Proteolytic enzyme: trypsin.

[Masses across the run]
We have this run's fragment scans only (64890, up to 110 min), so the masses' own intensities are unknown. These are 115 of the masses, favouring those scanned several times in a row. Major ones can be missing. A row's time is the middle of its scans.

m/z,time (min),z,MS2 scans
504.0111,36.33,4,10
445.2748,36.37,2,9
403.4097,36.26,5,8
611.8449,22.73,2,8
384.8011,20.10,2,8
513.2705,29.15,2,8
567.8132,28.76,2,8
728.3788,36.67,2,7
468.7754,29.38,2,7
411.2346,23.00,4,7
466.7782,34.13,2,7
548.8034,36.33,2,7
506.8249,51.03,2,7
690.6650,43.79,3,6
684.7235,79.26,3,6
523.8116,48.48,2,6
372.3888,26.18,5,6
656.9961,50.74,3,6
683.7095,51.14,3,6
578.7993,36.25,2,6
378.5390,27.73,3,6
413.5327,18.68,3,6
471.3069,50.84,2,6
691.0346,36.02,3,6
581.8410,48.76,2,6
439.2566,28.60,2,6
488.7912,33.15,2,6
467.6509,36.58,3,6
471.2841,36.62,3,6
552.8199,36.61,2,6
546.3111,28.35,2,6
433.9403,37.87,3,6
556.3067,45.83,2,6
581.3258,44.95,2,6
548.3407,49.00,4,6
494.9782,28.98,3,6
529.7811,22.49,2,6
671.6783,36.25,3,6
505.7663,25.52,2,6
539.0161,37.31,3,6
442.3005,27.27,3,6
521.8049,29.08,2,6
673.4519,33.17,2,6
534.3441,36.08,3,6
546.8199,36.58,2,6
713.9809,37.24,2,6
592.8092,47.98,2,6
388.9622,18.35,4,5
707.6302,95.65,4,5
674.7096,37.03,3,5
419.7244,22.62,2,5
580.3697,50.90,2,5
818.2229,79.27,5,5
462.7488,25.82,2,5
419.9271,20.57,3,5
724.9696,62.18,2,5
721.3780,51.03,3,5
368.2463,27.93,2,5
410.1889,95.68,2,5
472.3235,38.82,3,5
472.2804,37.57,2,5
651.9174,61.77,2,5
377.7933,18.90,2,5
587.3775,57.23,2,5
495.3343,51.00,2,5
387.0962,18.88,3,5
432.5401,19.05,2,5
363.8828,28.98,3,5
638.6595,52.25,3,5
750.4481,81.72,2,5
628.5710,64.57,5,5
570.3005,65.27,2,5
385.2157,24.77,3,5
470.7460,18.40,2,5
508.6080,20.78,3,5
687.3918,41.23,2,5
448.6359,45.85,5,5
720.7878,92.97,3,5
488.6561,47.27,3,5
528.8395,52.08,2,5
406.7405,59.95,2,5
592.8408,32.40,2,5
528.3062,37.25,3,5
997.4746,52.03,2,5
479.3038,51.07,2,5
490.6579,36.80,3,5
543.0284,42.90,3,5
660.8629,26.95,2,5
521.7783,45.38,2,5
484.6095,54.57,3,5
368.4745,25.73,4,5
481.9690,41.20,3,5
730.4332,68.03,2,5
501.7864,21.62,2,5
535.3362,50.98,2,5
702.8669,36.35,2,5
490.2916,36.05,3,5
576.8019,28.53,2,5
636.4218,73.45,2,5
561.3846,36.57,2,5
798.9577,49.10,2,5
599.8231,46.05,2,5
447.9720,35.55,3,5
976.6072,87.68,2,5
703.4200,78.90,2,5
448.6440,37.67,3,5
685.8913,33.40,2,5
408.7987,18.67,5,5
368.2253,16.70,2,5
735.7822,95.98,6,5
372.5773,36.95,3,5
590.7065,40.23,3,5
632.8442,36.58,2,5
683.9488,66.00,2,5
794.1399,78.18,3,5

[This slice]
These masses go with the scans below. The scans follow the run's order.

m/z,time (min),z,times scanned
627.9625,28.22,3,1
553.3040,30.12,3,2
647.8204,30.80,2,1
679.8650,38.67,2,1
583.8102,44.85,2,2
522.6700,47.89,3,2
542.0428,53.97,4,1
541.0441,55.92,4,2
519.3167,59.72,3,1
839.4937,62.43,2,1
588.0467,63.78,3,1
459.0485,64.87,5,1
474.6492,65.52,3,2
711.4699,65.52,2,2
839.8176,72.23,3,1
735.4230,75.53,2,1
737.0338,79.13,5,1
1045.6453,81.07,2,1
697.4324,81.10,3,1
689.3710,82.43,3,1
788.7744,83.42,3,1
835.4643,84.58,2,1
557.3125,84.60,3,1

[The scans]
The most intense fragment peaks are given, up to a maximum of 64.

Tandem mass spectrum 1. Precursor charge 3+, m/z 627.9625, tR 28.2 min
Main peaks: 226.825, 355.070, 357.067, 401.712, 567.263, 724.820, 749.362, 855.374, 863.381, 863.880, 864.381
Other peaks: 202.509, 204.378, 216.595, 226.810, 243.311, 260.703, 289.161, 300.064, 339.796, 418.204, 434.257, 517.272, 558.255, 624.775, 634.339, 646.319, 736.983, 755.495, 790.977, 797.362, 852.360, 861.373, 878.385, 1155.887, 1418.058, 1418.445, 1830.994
Proposed sequence: [TMTpro]-Q[Deamidated]AEDESDREVEGGR
Reliability: very high
Competing matches: none in contention
Ions assigned: y3 (289.161) | y7^2 (401.712) | y4 (418.204) | b1 (434.257) | y5 (517.272) | y10-H2O^2 (558.255) | y10^2 (567.263) | y11^2 (624.775) | b3 (634.339) | y6 (646.319) | y13^2 (724.820) | b4 (749.362) | b11^2 (797.362) | b5-NH3 (861.373)

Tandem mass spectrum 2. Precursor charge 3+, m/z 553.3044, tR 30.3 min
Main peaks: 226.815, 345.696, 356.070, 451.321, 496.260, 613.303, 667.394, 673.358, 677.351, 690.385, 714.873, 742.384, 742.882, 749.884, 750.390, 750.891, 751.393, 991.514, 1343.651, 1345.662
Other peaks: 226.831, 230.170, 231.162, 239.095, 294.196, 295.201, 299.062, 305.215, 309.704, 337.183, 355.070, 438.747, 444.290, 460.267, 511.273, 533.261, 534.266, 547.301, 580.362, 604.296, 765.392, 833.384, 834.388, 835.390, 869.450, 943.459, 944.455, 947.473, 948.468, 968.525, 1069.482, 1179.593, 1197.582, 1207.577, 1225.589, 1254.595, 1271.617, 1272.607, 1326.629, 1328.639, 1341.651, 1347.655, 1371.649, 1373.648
Proposed sequence: [TMTpro]-RNDVSDSEK[TMTpro]
Reliability: very high
Competing matches: none in contention
Ions assigned: b1^2 (231.162) | intact tag (305.215) | b3-NH3^2 (337.183) | b3^2 (345.696) | b5^2 (438.747) | y1 (451.321) | b6^2 (496.260) | parent-H2O^3 (547.301) | y2 (580.362) | b8^2 (604.296) | y3 (667.394) | b3-NH3 (673.358) | b3 (690.385) | y4-NH3 (765.392) | y5 (869.450) | y6 (968.525) | b6 (991.514) | y8-H2O (1179.593) | y8 (1197.582) | b8 (1207.577)

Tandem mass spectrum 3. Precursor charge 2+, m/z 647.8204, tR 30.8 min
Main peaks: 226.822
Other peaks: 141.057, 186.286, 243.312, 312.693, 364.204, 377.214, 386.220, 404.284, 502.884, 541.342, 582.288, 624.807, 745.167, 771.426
Proposed sequence: no confident match

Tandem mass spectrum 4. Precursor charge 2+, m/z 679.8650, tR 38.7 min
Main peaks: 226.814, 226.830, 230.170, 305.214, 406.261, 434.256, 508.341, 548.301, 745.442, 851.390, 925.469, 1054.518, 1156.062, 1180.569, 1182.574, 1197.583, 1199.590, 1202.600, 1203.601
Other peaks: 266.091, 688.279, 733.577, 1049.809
Proposed sequence: [TMTpro]-ENGMDGK[TMTpro]
Reliability: moderate
Competing matches: none in contention
Ions assigned: intact tag (305.214) | a1 (406.261) | b1 (434.256) | y2 (508.341) | b2 (548.301) | b5 (851.390) | y6 (925.469)

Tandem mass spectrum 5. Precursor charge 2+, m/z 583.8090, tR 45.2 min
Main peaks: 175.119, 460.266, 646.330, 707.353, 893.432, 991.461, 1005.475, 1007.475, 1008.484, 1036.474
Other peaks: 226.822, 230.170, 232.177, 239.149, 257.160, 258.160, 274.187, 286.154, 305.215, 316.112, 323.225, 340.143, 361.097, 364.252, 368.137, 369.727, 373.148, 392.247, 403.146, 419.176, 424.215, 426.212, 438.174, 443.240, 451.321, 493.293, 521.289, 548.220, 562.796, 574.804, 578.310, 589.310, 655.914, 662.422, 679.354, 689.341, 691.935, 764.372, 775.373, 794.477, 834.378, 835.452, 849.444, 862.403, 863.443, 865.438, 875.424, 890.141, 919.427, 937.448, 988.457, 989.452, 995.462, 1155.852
Proposed sequence: [TMTpro]-SEGEWVR
Reliability: very high
Competing matches: none in contention
Ions assigned: y1 (175.119) | y2-NH3 (257.160) | y2 (274.187) | y4-H2O^2 (286.154) | intact tag (305.215) | EGE internal (316.112) | a1 (364.252) | GEW internal (373.148) | b1 (392.247) | y3-NH3 (443.240) | y3 (460.266) | a2 (493.293) | b2 (521.289) | parent-H2O^2 (574.804) | b3 (578.310) | y4 (589.310) | y5 (646.330) | a4 (679.354) | b4-H2O (689.341) | b4 (707.353) | y6 (775.373) | a5 (865.438) | b5-H2O (875.424) | b5 (893.432)

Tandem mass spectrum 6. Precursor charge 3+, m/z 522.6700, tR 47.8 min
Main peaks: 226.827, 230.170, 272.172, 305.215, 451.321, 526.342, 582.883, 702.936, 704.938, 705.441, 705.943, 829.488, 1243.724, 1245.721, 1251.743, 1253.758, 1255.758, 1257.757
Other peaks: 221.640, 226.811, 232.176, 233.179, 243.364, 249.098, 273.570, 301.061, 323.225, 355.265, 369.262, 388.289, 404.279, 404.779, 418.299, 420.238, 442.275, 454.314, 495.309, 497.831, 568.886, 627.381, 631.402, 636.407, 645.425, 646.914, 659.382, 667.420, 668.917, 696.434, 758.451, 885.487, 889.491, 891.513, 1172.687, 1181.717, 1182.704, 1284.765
Proposed sequence: [TMTpro]-K[TMTpro]AVSGLQVR
Reliability: high
Competing matches: none in contention
Ions assigned: intact tag (305.215) | b1^2 (369.262) | b2^2 (404.779) | b3^2 (454.314) | b4^2 (497.831) | b5^2 (526.342) | b6^2 (582.883) | b7^2 (646.914) | y6 (659.382) | y7 (758.451) | y8 (829.488)

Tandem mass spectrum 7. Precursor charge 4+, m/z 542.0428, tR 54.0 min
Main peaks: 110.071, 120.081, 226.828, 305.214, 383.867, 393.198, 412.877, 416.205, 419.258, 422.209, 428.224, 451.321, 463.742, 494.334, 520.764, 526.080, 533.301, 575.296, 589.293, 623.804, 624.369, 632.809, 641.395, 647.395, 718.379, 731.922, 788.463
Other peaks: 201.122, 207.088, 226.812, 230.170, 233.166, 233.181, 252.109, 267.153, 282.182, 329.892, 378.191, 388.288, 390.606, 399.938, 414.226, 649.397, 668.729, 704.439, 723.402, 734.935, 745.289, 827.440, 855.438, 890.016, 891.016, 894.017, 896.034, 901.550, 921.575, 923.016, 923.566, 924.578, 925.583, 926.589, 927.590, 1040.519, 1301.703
Proposed sequence: [TMTpro]-NNAGGHANHSLFW[Trp->Kynurenin]K[TMTpro]
Reliability: high
Competing matches: none in contention
Ions assigned: immonium H (110.071) | immonium F (120.081) | SL internal (201.122) | NH internal (252.109) | intact tag (305.214) | b9^3 (393.198) | b1 (419.258) | b10^3 (422.209) | b6^2 (428.224) | y1 (451.321) | b7^2 (463.742) | b8^2 (520.764) | b2 (533.301) | b9^2 (589.293) | b10-H2O^2 (623.804) | y2-NH3 (624.369) | b10^2 (632.809) | y2 (641.395) | b5 (718.379) | y3 (788.463) | a6 (827.440) | b6 (855.438) | y4 (901.550) | b8 (1040.519)

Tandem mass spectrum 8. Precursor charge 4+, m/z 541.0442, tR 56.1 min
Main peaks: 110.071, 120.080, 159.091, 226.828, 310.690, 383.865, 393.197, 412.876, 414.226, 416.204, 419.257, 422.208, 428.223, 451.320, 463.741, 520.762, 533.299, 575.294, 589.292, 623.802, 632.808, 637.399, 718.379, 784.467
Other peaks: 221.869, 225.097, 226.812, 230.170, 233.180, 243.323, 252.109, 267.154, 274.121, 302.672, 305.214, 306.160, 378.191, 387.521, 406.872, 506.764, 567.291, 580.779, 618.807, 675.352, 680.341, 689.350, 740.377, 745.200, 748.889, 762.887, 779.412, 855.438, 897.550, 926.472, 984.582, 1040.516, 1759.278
Compared with scan 7, the neutral mass is about 3.99 Da lighter. Recurring here: that scan's b7^2, b8, b8^2, b9^2, b9^3, b10^2, b10^3 and y1. Moved by the same mass: that scan's y2 to 637.399, y3 to 784.467, y4 to 897.550.
Proposed sequence: [TMTpro]-NNAGGHANHSLFWK[TMTpro]
Reliability: very high
Competing matches: none in contention
Ions assigned: immonium H (110.071) | immonium F (120.080) | immonium W (159.091) | HS internal (225.097) | NH internal (252.109) | intact tag (305.214) | y2-NH3^2 (310.690) | b9^3 (393.197) | b1 (419.257) | b10^3 (422.208) | b6^2 (428.223) | y1 (451.320) | b7^2 (463.741) | b8^2 (520.762) | b2 (533.299) | b9-NH3^2 (580.779) | b9^2 (589.292) | b10-H2O^2 (623.802) | b10^2 (632.808) | y2 (637.399) | b11-H2O^2 (680.341) | b11^2 (689.350) | b5 (718.379) | b12^2 (762.887) | y11^2 (779.412) | y3 (784.467) | b6 (855.438) | y4 (897.550) | b7 (926.472) | y5 (984.582) | b8 (1040.516)

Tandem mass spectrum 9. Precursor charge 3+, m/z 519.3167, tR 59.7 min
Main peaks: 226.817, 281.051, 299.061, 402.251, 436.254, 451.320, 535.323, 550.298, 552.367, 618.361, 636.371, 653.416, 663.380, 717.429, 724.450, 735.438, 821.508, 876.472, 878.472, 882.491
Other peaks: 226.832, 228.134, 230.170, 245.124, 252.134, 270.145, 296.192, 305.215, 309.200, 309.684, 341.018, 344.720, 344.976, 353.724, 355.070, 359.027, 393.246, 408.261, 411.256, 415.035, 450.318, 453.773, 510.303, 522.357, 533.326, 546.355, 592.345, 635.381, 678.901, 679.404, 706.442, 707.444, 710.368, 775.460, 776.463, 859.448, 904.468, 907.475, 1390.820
Proposed sequence: [TMTpro]-MVTVPATTK[TMTpro]
Reliability: very high
Competing matches: none in contention
Ions assigned: PAT-H2O internal (252.134) | PAT internal (270.145) | intact tag (305.215) | y4-H2O^2 (353.724) | y5-H2O^2 (402.251) | a1 (408.261) | y5^2 (411.256) | b1 (436.254) | y1 (451.320) | b2 (535.323) | y2 (552.367) | b3-H2O (618.361) | b3 (636.371) | y3 (653.416) | y4-H2O (706.442) | a4 (707.444) | b4-H2O (717.429) | y4 (724.450) | b4 (735.438) | y5 (821.508)

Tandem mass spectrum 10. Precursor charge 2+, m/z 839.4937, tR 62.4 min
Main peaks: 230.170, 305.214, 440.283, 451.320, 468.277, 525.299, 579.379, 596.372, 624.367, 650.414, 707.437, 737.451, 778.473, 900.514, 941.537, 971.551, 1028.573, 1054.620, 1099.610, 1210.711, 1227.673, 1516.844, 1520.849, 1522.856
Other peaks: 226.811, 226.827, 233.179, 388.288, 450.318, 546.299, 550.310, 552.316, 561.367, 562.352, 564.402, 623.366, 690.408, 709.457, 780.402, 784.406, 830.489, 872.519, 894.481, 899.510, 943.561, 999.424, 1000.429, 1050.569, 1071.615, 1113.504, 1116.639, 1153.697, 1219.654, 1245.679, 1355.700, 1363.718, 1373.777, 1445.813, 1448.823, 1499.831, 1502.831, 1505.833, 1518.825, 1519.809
Proposed sequence: [TMTpro]-YGVIYAGAQK[TMTpro]
Reliability: very high
Competing matches: none in contention
Ions assigned: intact tag (305.214) | a1 (440.283) | y1 (451.320) | b1 (468.277) | b2 (525.299) | y2-H2O (561.367) | y2-NH3 (562.352) | y2 (579.379) | a3 (596.372) | b3 (624.367) | y3 (650.414) | y4-NH3 (690.408) | y4 (707.437) | a4 (709.457) | b4 (737.451) | y5 (778.473) | parent-H2O^2 (830.489) | a5 (872.519) | b5 (900.514) | y6 (941.537) | a6 (943.561) | b6 (971.551) | b7 (1028.573) | y7 (1054.620) | a8 (1071.615) | b8 (1099.610) | y8 (1153.697) | y9 (1210.711) | b9 (1227.673)

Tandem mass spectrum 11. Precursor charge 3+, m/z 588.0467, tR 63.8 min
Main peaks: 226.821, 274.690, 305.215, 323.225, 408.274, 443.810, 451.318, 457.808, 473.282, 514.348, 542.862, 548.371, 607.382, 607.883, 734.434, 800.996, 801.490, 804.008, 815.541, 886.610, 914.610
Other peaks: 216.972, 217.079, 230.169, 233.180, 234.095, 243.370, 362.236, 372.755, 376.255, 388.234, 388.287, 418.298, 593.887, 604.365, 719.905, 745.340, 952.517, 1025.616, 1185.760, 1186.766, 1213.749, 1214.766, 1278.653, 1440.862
Proposed sequence: [TMTpro]-RAIVAVIGEPK[TMTpro] at M+1
Reliability: very high
Competing matches: none in contention
Ions assigned: y2^2 (274.690) | intact tag (305.215) | b4^2 (372.755) | b5^2 (408.274) | y1 (451.318) | b6^2 (457.808) | b7^2 (514.348) | b8^2 (542.862) | y2 (548.371) | b9^2 (607.382) | b9^2 M+1 (607.883) | y4 (734.434) | b5 (815.541) | a6 (886.610) | b6 (914.610) | a9 (1185.760) | a9 M+1 (1186.766) | b9 (1213.749)

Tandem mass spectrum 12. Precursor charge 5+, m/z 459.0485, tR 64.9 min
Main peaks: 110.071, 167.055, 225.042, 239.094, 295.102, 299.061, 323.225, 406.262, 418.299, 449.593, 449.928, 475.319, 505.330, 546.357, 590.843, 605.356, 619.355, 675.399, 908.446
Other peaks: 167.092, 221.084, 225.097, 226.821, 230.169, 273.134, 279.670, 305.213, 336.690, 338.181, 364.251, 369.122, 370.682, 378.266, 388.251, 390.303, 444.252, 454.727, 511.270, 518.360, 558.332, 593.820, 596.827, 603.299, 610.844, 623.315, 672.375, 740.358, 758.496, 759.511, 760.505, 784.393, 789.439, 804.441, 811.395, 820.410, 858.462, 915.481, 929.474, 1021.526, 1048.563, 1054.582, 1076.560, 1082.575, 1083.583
Proposed sequence: [TMTpro]-TVQNWLSHLPAHYHQR
Reliability: very high
Competing matches: none in contention
Ions assigned: immonium H (110.071) | intact tag (305.213) | LSH internal (338.181) | y5^2 (370.682) | a1 (378.266) | b1 (406.262) | y7^2 (454.727) | b2 (505.330) | y8^2 (511.270) | y4 (603.299) | y10^2 (623.315) | y5 (740.358) | y6 (811.395) | y7 (908.446) | y8 (1021.526)

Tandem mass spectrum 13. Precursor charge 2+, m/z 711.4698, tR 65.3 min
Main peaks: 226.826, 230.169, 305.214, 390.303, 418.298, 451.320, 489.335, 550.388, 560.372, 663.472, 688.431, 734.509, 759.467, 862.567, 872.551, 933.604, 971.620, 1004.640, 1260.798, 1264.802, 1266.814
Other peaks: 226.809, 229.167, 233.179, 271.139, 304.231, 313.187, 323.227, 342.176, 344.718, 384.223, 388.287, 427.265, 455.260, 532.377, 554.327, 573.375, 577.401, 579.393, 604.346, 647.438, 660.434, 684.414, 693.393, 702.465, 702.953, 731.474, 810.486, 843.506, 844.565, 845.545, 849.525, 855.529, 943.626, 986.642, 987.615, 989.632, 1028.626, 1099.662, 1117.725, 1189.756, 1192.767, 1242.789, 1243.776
Proposed sequence: [TMTpro]-IAAQALVK[TMTpro]
Reliability: very high
Competing matches: none in contention
Ions assigned: AAQ internal (271.139) | intact tag (305.214) | QAL internal (313.187) | AAQA internal (342.176) | AQAL internal (384.223) | a1 (390.303) | b1 (418.298) | y1 (451.320) | b2 (489.335) | a3 (532.377) | y2 (550.388) | b3 (560.372) | a4 (660.434) | y3 (663.472) | b4 (688.431) | parent-H2O^2 (702.465) | parent-NH3^2 (702.953) | a5 (731.474) | y4 (734.509) | b5 (759.467) | y5-NH3 (845.545) | b6-NH3 (855.529) | y5 (862.567) | b6 (872.551) | y6 (933.604) | a7 (943.626) | b7 (971.620) | y7-NH3 (987.615) | y7 (1004.640)

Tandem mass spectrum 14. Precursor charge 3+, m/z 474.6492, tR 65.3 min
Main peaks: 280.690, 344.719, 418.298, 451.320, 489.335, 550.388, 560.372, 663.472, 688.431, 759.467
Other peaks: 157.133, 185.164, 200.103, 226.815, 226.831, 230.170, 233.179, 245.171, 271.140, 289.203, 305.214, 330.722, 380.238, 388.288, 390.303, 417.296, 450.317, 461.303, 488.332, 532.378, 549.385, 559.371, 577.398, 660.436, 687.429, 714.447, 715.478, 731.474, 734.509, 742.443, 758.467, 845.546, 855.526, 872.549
The same neutral mass as scan 13, in a different charge state and at about the same time. The peaks in common include scan 13's b3, b4, b5, b6, y1, y2, y3 and y4.
Proposed sequence: [TMTpro]-IAAQALVK[TMTpro]
Reliability: very high
Competing matches: none in contention
Ions assigned: AQ internal (200.103) | AAQ internal (271.140) | intact tag (305.214) | a1 (390.303) | b1 (418.298) | y1 (451.320) | b2 (489.335) | a3 (532.378) | y2 (550.388) | b3 (560.372) | a4 (660.436) | y3 (663.472) | b4 (688.431) | a5 (731.474) | y4 (734.509) | b5-NH3 (742.443) | b5 (759.467) | y5-NH3 (845.546) | b6-NH3 (855.526) | b6 (872.549)

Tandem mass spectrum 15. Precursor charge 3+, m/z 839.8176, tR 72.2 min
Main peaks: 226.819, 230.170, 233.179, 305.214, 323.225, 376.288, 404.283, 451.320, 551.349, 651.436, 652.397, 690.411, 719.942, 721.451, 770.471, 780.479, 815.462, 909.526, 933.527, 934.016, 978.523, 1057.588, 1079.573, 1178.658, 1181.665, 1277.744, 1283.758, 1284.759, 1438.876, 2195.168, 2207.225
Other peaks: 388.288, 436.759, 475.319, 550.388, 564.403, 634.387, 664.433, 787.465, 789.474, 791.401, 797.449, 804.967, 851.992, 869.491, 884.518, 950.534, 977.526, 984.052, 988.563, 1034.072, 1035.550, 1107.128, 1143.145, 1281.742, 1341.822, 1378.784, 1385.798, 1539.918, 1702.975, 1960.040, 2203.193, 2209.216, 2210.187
Proposed sequence: [TMTpro]-VFTYYTPK[TMTpro]EESIK[TMTpro]
Reliability: very high
Competing matches: none in contention
Ions assigned: intact tag (305.214) | a1 (376.288) | b1 (404.283) | y1 (451.320) | b2 (551.349) | y2 (564.403) | b3-H2O (634.387) | y3 (651.436) | b3 (652.397) | y7^2 (719.942) | y8^2 (770.471) | y4 (780.479) | a4 (787.465) | b4-H2O (797.449) | b8^2 (804.967) | b4 (815.462) | y9^2 (851.992) | b9^2 (869.491) | y5 (909.526) | y10^2 (933.527) | b10^2 (934.016) | a5 (950.534) | b11^2 (977.526) | b5 (978.523) | y11^2 (984.052) | PK[TMTpro]EESI internal (988.563) | b12^2 (1034.072) | y12^2 (1057.588) | b6 (1079.573) | y6 (1341.822) | y7 (1438.876) | y8 (1539.918) | y9 (1702.975)

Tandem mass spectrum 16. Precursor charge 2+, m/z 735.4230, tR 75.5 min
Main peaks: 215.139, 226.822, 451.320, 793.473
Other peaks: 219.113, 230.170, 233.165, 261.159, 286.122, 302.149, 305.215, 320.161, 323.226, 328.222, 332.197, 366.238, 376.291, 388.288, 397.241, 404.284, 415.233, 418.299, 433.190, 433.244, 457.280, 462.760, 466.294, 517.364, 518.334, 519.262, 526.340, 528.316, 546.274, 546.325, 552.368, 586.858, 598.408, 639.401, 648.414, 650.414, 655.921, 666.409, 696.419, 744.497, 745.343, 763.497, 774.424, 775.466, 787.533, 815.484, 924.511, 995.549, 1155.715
Proposed sequence: TLIFAMPGSTK[TMTpro]
Reliability: very high
Competing matches: none in contention
Ions assigned: b2 (215.139) | FA internal (219.113) | IF-CO internal (233.165) | IF internal (261.159) | MPG internal (286.122) | intact tag (305.215) | b3 (328.222) | IFA internal (332.197) | y5^2 (397.241) | y1 (451.320) | b4-H2O (457.280) | y6^2 (462.760) | a5 (518.334) | b5-H2O (528.316) | b5 (546.325) | y2 (552.368) | y3 (639.401) | y4 (696.419) | b7 (774.424) | y5-H2O (775.466) | y5 (793.473) | y6 (924.511) | y7 (995.549)

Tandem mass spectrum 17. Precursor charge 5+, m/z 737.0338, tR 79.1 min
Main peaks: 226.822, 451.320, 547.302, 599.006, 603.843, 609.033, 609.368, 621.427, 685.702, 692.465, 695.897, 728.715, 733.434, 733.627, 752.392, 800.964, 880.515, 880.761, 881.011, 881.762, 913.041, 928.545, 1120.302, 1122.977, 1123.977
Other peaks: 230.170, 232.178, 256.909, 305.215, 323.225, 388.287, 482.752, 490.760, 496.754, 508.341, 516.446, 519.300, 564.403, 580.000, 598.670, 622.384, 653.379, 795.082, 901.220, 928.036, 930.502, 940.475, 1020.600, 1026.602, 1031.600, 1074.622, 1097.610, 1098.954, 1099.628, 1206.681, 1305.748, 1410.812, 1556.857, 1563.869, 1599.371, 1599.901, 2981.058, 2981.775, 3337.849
Proposed sequence: [TMTpro]-RENFELLVSK[TMTpro]PTVVFK[TMTpro]EENGK[TMTpro] at M+1
Reliability: high
Competing matches: none in contention
Ions assigned: intact tag (305.215) | y1 (451.320) | b5^2 (490.760) | y2 (508.341) | b6^2 (547.302) | b7^2 (603.843) | b10^3 (609.033) | b10^3 M+1 (609.368) | y3 (622.384) | b8^2 (653.379) | parent-NH3^5 (733.434) | b10^2 (913.041) | y11^2 (928.545) | b7 (1206.681) | b8 (1305.748)

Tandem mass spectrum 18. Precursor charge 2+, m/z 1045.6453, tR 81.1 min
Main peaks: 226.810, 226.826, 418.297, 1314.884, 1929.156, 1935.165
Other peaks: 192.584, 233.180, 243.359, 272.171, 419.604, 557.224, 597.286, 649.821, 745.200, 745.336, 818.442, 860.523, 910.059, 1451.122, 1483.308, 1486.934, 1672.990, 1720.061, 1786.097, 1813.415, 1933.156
Proposed sequence: [TMTpro]-LGEGDK[TMTpro]VVSLIVPR
Reliability: high
Competing matches: none in contention
Ions assigned: y2 (272.171) | b1 (418.297) | b11^2 (860.523) | b12^2 (910.059) | y9 (1314.884) | y11 (1486.934) | y13 (1672.990) | b11 (1720.061)

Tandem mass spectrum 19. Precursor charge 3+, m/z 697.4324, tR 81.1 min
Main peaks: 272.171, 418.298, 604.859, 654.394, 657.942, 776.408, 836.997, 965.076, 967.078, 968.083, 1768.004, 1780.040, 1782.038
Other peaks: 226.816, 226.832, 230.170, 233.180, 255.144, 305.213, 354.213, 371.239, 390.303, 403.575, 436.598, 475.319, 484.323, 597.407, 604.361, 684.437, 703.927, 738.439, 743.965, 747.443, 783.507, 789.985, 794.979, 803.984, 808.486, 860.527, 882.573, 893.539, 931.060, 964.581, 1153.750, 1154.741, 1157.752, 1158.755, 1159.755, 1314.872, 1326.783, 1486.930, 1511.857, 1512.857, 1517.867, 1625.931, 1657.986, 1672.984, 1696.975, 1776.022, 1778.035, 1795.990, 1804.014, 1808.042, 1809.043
Same neutral mass as scan 18, at another charge and at about the same time. Shared peaks include that scan's b1, b11^2, y2, y9, y11 and y13.
Proposed sequence: [TMTpro]-LGEGDK[TMTpro]VVSLIVPR
Reliability: very high
Competing matches: none in contention
Ions assigned: y2-NH3 (255.144) | y2 (272.171) | intact tag (305.213) | y3-NH3 (354.213) | y3 (371.239) | a1 (390.303) | b1 (418.298) | b2 (475.319) | y4 (484.323) | y5 (597.407) | b3 (604.361) | b6^2 (604.859) | b7^2 (654.394) | y9^2 (657.942) | y6 (684.437) | b8^2 (703.927) | b9-H2O^2 (738.439) | y11^2 (743.965) | b9^2 (747.443) | b5 (776.408) | y7 (783.507) | b10-H2O^2 (794.979) | b10^2 (803.984) | y12^2 (808.486) | y13^2 (836.997) | b11^2 (860.527) | y8 (882.573) | y9 (1314.872) | y11 (1486.930) | y13 (1672.984)

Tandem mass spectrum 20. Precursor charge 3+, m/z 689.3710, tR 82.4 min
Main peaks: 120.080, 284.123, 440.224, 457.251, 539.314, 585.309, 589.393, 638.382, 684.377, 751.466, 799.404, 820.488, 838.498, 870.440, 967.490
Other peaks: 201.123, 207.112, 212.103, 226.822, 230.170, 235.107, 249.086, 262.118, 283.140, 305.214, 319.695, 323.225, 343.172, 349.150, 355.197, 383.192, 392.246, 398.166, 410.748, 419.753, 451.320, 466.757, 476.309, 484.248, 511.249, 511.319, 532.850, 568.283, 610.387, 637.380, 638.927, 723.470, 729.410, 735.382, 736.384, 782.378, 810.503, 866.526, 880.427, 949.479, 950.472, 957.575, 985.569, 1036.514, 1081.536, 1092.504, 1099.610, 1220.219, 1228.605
Proposed sequence: [TMTpro]-SFVLSFNPADVQPNAR
Reliability: very high
Competing matches: none in contention
Ions assigned: immonium F (120.080) | LS internal (201.123) | SF-CO internal (207.112) | NP internal (212.103) | SF internal (235.107) | FN internal (262.118) | NPA internal (283.140) | PAD internal (284.123) | intact tag (305.214) | y3-NH3 (343.172) | SFN internal (349.150) | PADV internal (383.192) | b1 (392.246) | NPAD internal (398.166) | y4-NH3 (440.224) | y4 (457.251) | y9^2 (484.248) | PADVQ internal (511.249) | a2 (511.319) | b2 (539.314) | y5-NH3 (568.283) | y5 (585.309) | a3 (610.387) | b3 (638.382) | y6 (684.377) | a4 (723.470) | b4 (751.466) | y7-NH3 (782.378) | y7 (799.404) | a5 (810.503) | b5-H2O (820.488) | b5 (838.498) | y8 (870.440) | y9-H2O (949.479) | y9-NH3 (950.472) | a6 (957.575) | y9 (967.490) | b6 (985.569) | y10 (1081.536) | b7 (1099.610) | y11 (1228.605)

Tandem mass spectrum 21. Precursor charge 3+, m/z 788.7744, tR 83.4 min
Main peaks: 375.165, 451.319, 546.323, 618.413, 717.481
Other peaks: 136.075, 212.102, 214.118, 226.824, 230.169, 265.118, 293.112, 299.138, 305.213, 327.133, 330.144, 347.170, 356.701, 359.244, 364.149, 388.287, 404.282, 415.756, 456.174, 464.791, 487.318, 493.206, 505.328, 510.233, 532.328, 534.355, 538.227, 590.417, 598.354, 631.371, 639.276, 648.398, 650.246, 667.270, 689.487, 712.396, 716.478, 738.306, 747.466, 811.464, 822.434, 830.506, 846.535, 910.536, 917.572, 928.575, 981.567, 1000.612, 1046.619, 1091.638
Proposed sequence: [TMTpro]-VTLVPNYYEAVVNM[Oxidation]K[TMTpro]
Reliability: very high
Competing matches: none in contention
Ions assigned: immonium Y (136.075) | PN internal (212.102) | VN internal (214.118) | YE-CO internal (265.118) | YE internal (293.112) | YY-CO internal (299.138) | intact tag (305.213) | YY internal (327.133) | y3^2 (356.701) | YEA internal (364.149) | PNY internal (375.165) | b1 (404.282) | y1 (451.319) | YYE internal (456.174) | b2-H2O (487.318) | b2 (505.328) | y2-CH4SO (534.355) | PNYY internal (538.227) | a3 (590.417) | y2 (598.354) | b3 (618.413) | y3-CH4SO (648.398) | PNYYE internal (667.270) | a4 (689.487) | y3 (712.396) | b4 (717.481) | PNYYEA internal (738.306) | y4-CH4SO (747.466) | y4 (811.464) | y5-CH4SO (846.535) | y5 (910.536) | y6-CH4SO (917.572) | b6 (928.575) | y6 (981.567) | y7-CH4SO (1046.619) | b7 (1091.638)

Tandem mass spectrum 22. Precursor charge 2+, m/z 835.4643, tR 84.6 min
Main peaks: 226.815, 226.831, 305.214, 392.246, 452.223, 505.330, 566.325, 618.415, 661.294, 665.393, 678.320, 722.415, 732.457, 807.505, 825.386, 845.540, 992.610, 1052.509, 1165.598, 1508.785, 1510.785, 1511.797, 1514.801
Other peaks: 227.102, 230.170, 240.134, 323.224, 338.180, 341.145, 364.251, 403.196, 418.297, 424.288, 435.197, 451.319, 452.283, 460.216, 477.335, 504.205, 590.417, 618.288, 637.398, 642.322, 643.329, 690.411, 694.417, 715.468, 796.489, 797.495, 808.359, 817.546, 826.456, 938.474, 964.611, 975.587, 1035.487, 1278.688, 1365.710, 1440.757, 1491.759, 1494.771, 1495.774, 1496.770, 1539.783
Proposed sequence: [TMTpro]-SIINLFPENYR
Reliability: very high
Competing matches: none in contention
Ions assigned: intact tag (305.214) | y2 (338.180) | PEN internal (341.145) | a1 (364.251) | b1 (392.246) | y3-NH3 (435.197) | y3 (452.223) | a2 (477.335) | PENY internal (504.205) | b2 (505.330) | a3 (590.417) | b3 (618.415) | y5-NH3 (661.294) | y5 (678.320) | b4 (732.457) | y6-NH3 (808.359) | a5 (817.546) | y6 (825.386) | parent-H2O^2 (826.456) | b5 (845.540) | y7 (938.474) | a6 (964.611) | b6-NH3 (975.587) | b6 (992.610) | y8-NH3 (1035.487) | y8 (1052.509) | y9 (1165.598) | y10 (1278.688)

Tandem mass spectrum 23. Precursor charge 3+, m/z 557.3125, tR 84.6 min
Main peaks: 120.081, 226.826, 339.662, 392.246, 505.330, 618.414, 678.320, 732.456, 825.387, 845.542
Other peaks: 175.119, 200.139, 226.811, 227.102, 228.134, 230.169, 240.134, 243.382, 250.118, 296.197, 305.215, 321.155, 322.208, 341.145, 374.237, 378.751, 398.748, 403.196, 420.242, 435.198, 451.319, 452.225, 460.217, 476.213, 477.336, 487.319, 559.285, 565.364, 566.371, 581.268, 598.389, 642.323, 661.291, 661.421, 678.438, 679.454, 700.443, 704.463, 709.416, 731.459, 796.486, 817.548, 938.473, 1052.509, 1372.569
Same neutral mass as scan 22, at another charge and at about the same time. The peaks in common include that scan's b3, b4, b5, y3, y5, y6, y7 and y8.
Proposed sequence: [TMTpro]-SIINLFPENYR
Reliability: very high
Competing matches: none in contention
Ions assigned: immonium F (120.081) | y1 (175.119) | IN-CO internal (200.139) | PE internal (227.102) | IN internal (228.134) | intact tag (305.215) | y2-NH3 (321.155) | y5^2 (339.662) | PEN internal (341.145) | b1 (392.246) | y3-NH3 (435.198) | y3 (452.225) | a2 (477.336) | b2-H2O (487.319) | b2 (505.330) | y4 (581.268) | b3 (618.414) | y5-NH3 (661.291) | y5 (678.320) | a4 (704.463) | b4 (732.456) | a5 (817.548) | y6 (825.387) | b5 (845.542) | y7 (938.473) | y8 (1052.509)

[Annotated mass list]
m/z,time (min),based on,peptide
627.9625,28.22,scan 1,[TMTpro]-Q[Deamidated]AEDESDREVEGGR
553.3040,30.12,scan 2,[TMTpro]-RNDVSDSEK[TMTpro]
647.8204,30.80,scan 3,unknown
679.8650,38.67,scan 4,[TMTpro]-ENGMDGK[TMTpro] (uncertain)
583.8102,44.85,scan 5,[TMTpro]-SEGEWVR
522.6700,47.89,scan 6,[TMTpro]-K[TMTpro]AVSGLQVR
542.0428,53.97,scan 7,[TMTpro]-NNAGGHANHSLFW[Trp->Kynurenin]K[TMTpro]
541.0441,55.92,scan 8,[TMTpro]-NNAGGHANHSLFWK[TMTpro]
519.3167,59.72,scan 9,[TMTpro]-MVTVPATTK[TMTpro]
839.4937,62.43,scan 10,[TMTpro]-YGVIYAGAQK[TMTpro]
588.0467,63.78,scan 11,[TMTpro]-RAIVAVIGEPK[TMTpro] at M+1
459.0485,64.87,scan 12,[TMTpro]-TVQNWLSHLPAHYHQR
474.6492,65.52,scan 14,[TMTpro]-IAAQALVK[TMTpro]
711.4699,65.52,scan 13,[TMTpro]-IAAQALVK[TMTpro]
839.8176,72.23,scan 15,[TMTpro]-VFTYYTPK[TMTpro]EESIK[TMTpro]
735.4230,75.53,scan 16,TLIFAMPGSTK[TMTpro]
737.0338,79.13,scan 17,[TMTpro]-RENFELLVSK[TMTpro]PTVVFK[TMTpro]EENGK[TMTpro] at M+1
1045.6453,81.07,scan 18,[TMTpro]-LGEGDK[TMTpro]VVSLIVPR
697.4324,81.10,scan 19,[TMTpro]-LGEGDK[TMTpro]VVSLIVPR
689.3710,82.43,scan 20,[TMTpro]-SFVLSFNPADVQPNAR
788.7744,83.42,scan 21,[TMTpro]-VTLVPNYYEAVVNM[Oxidation]K[TMTpro]
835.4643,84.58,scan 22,[TMTpro]-SIINLFPENYR
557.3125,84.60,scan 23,[TMTpro]-SIINLFPENYR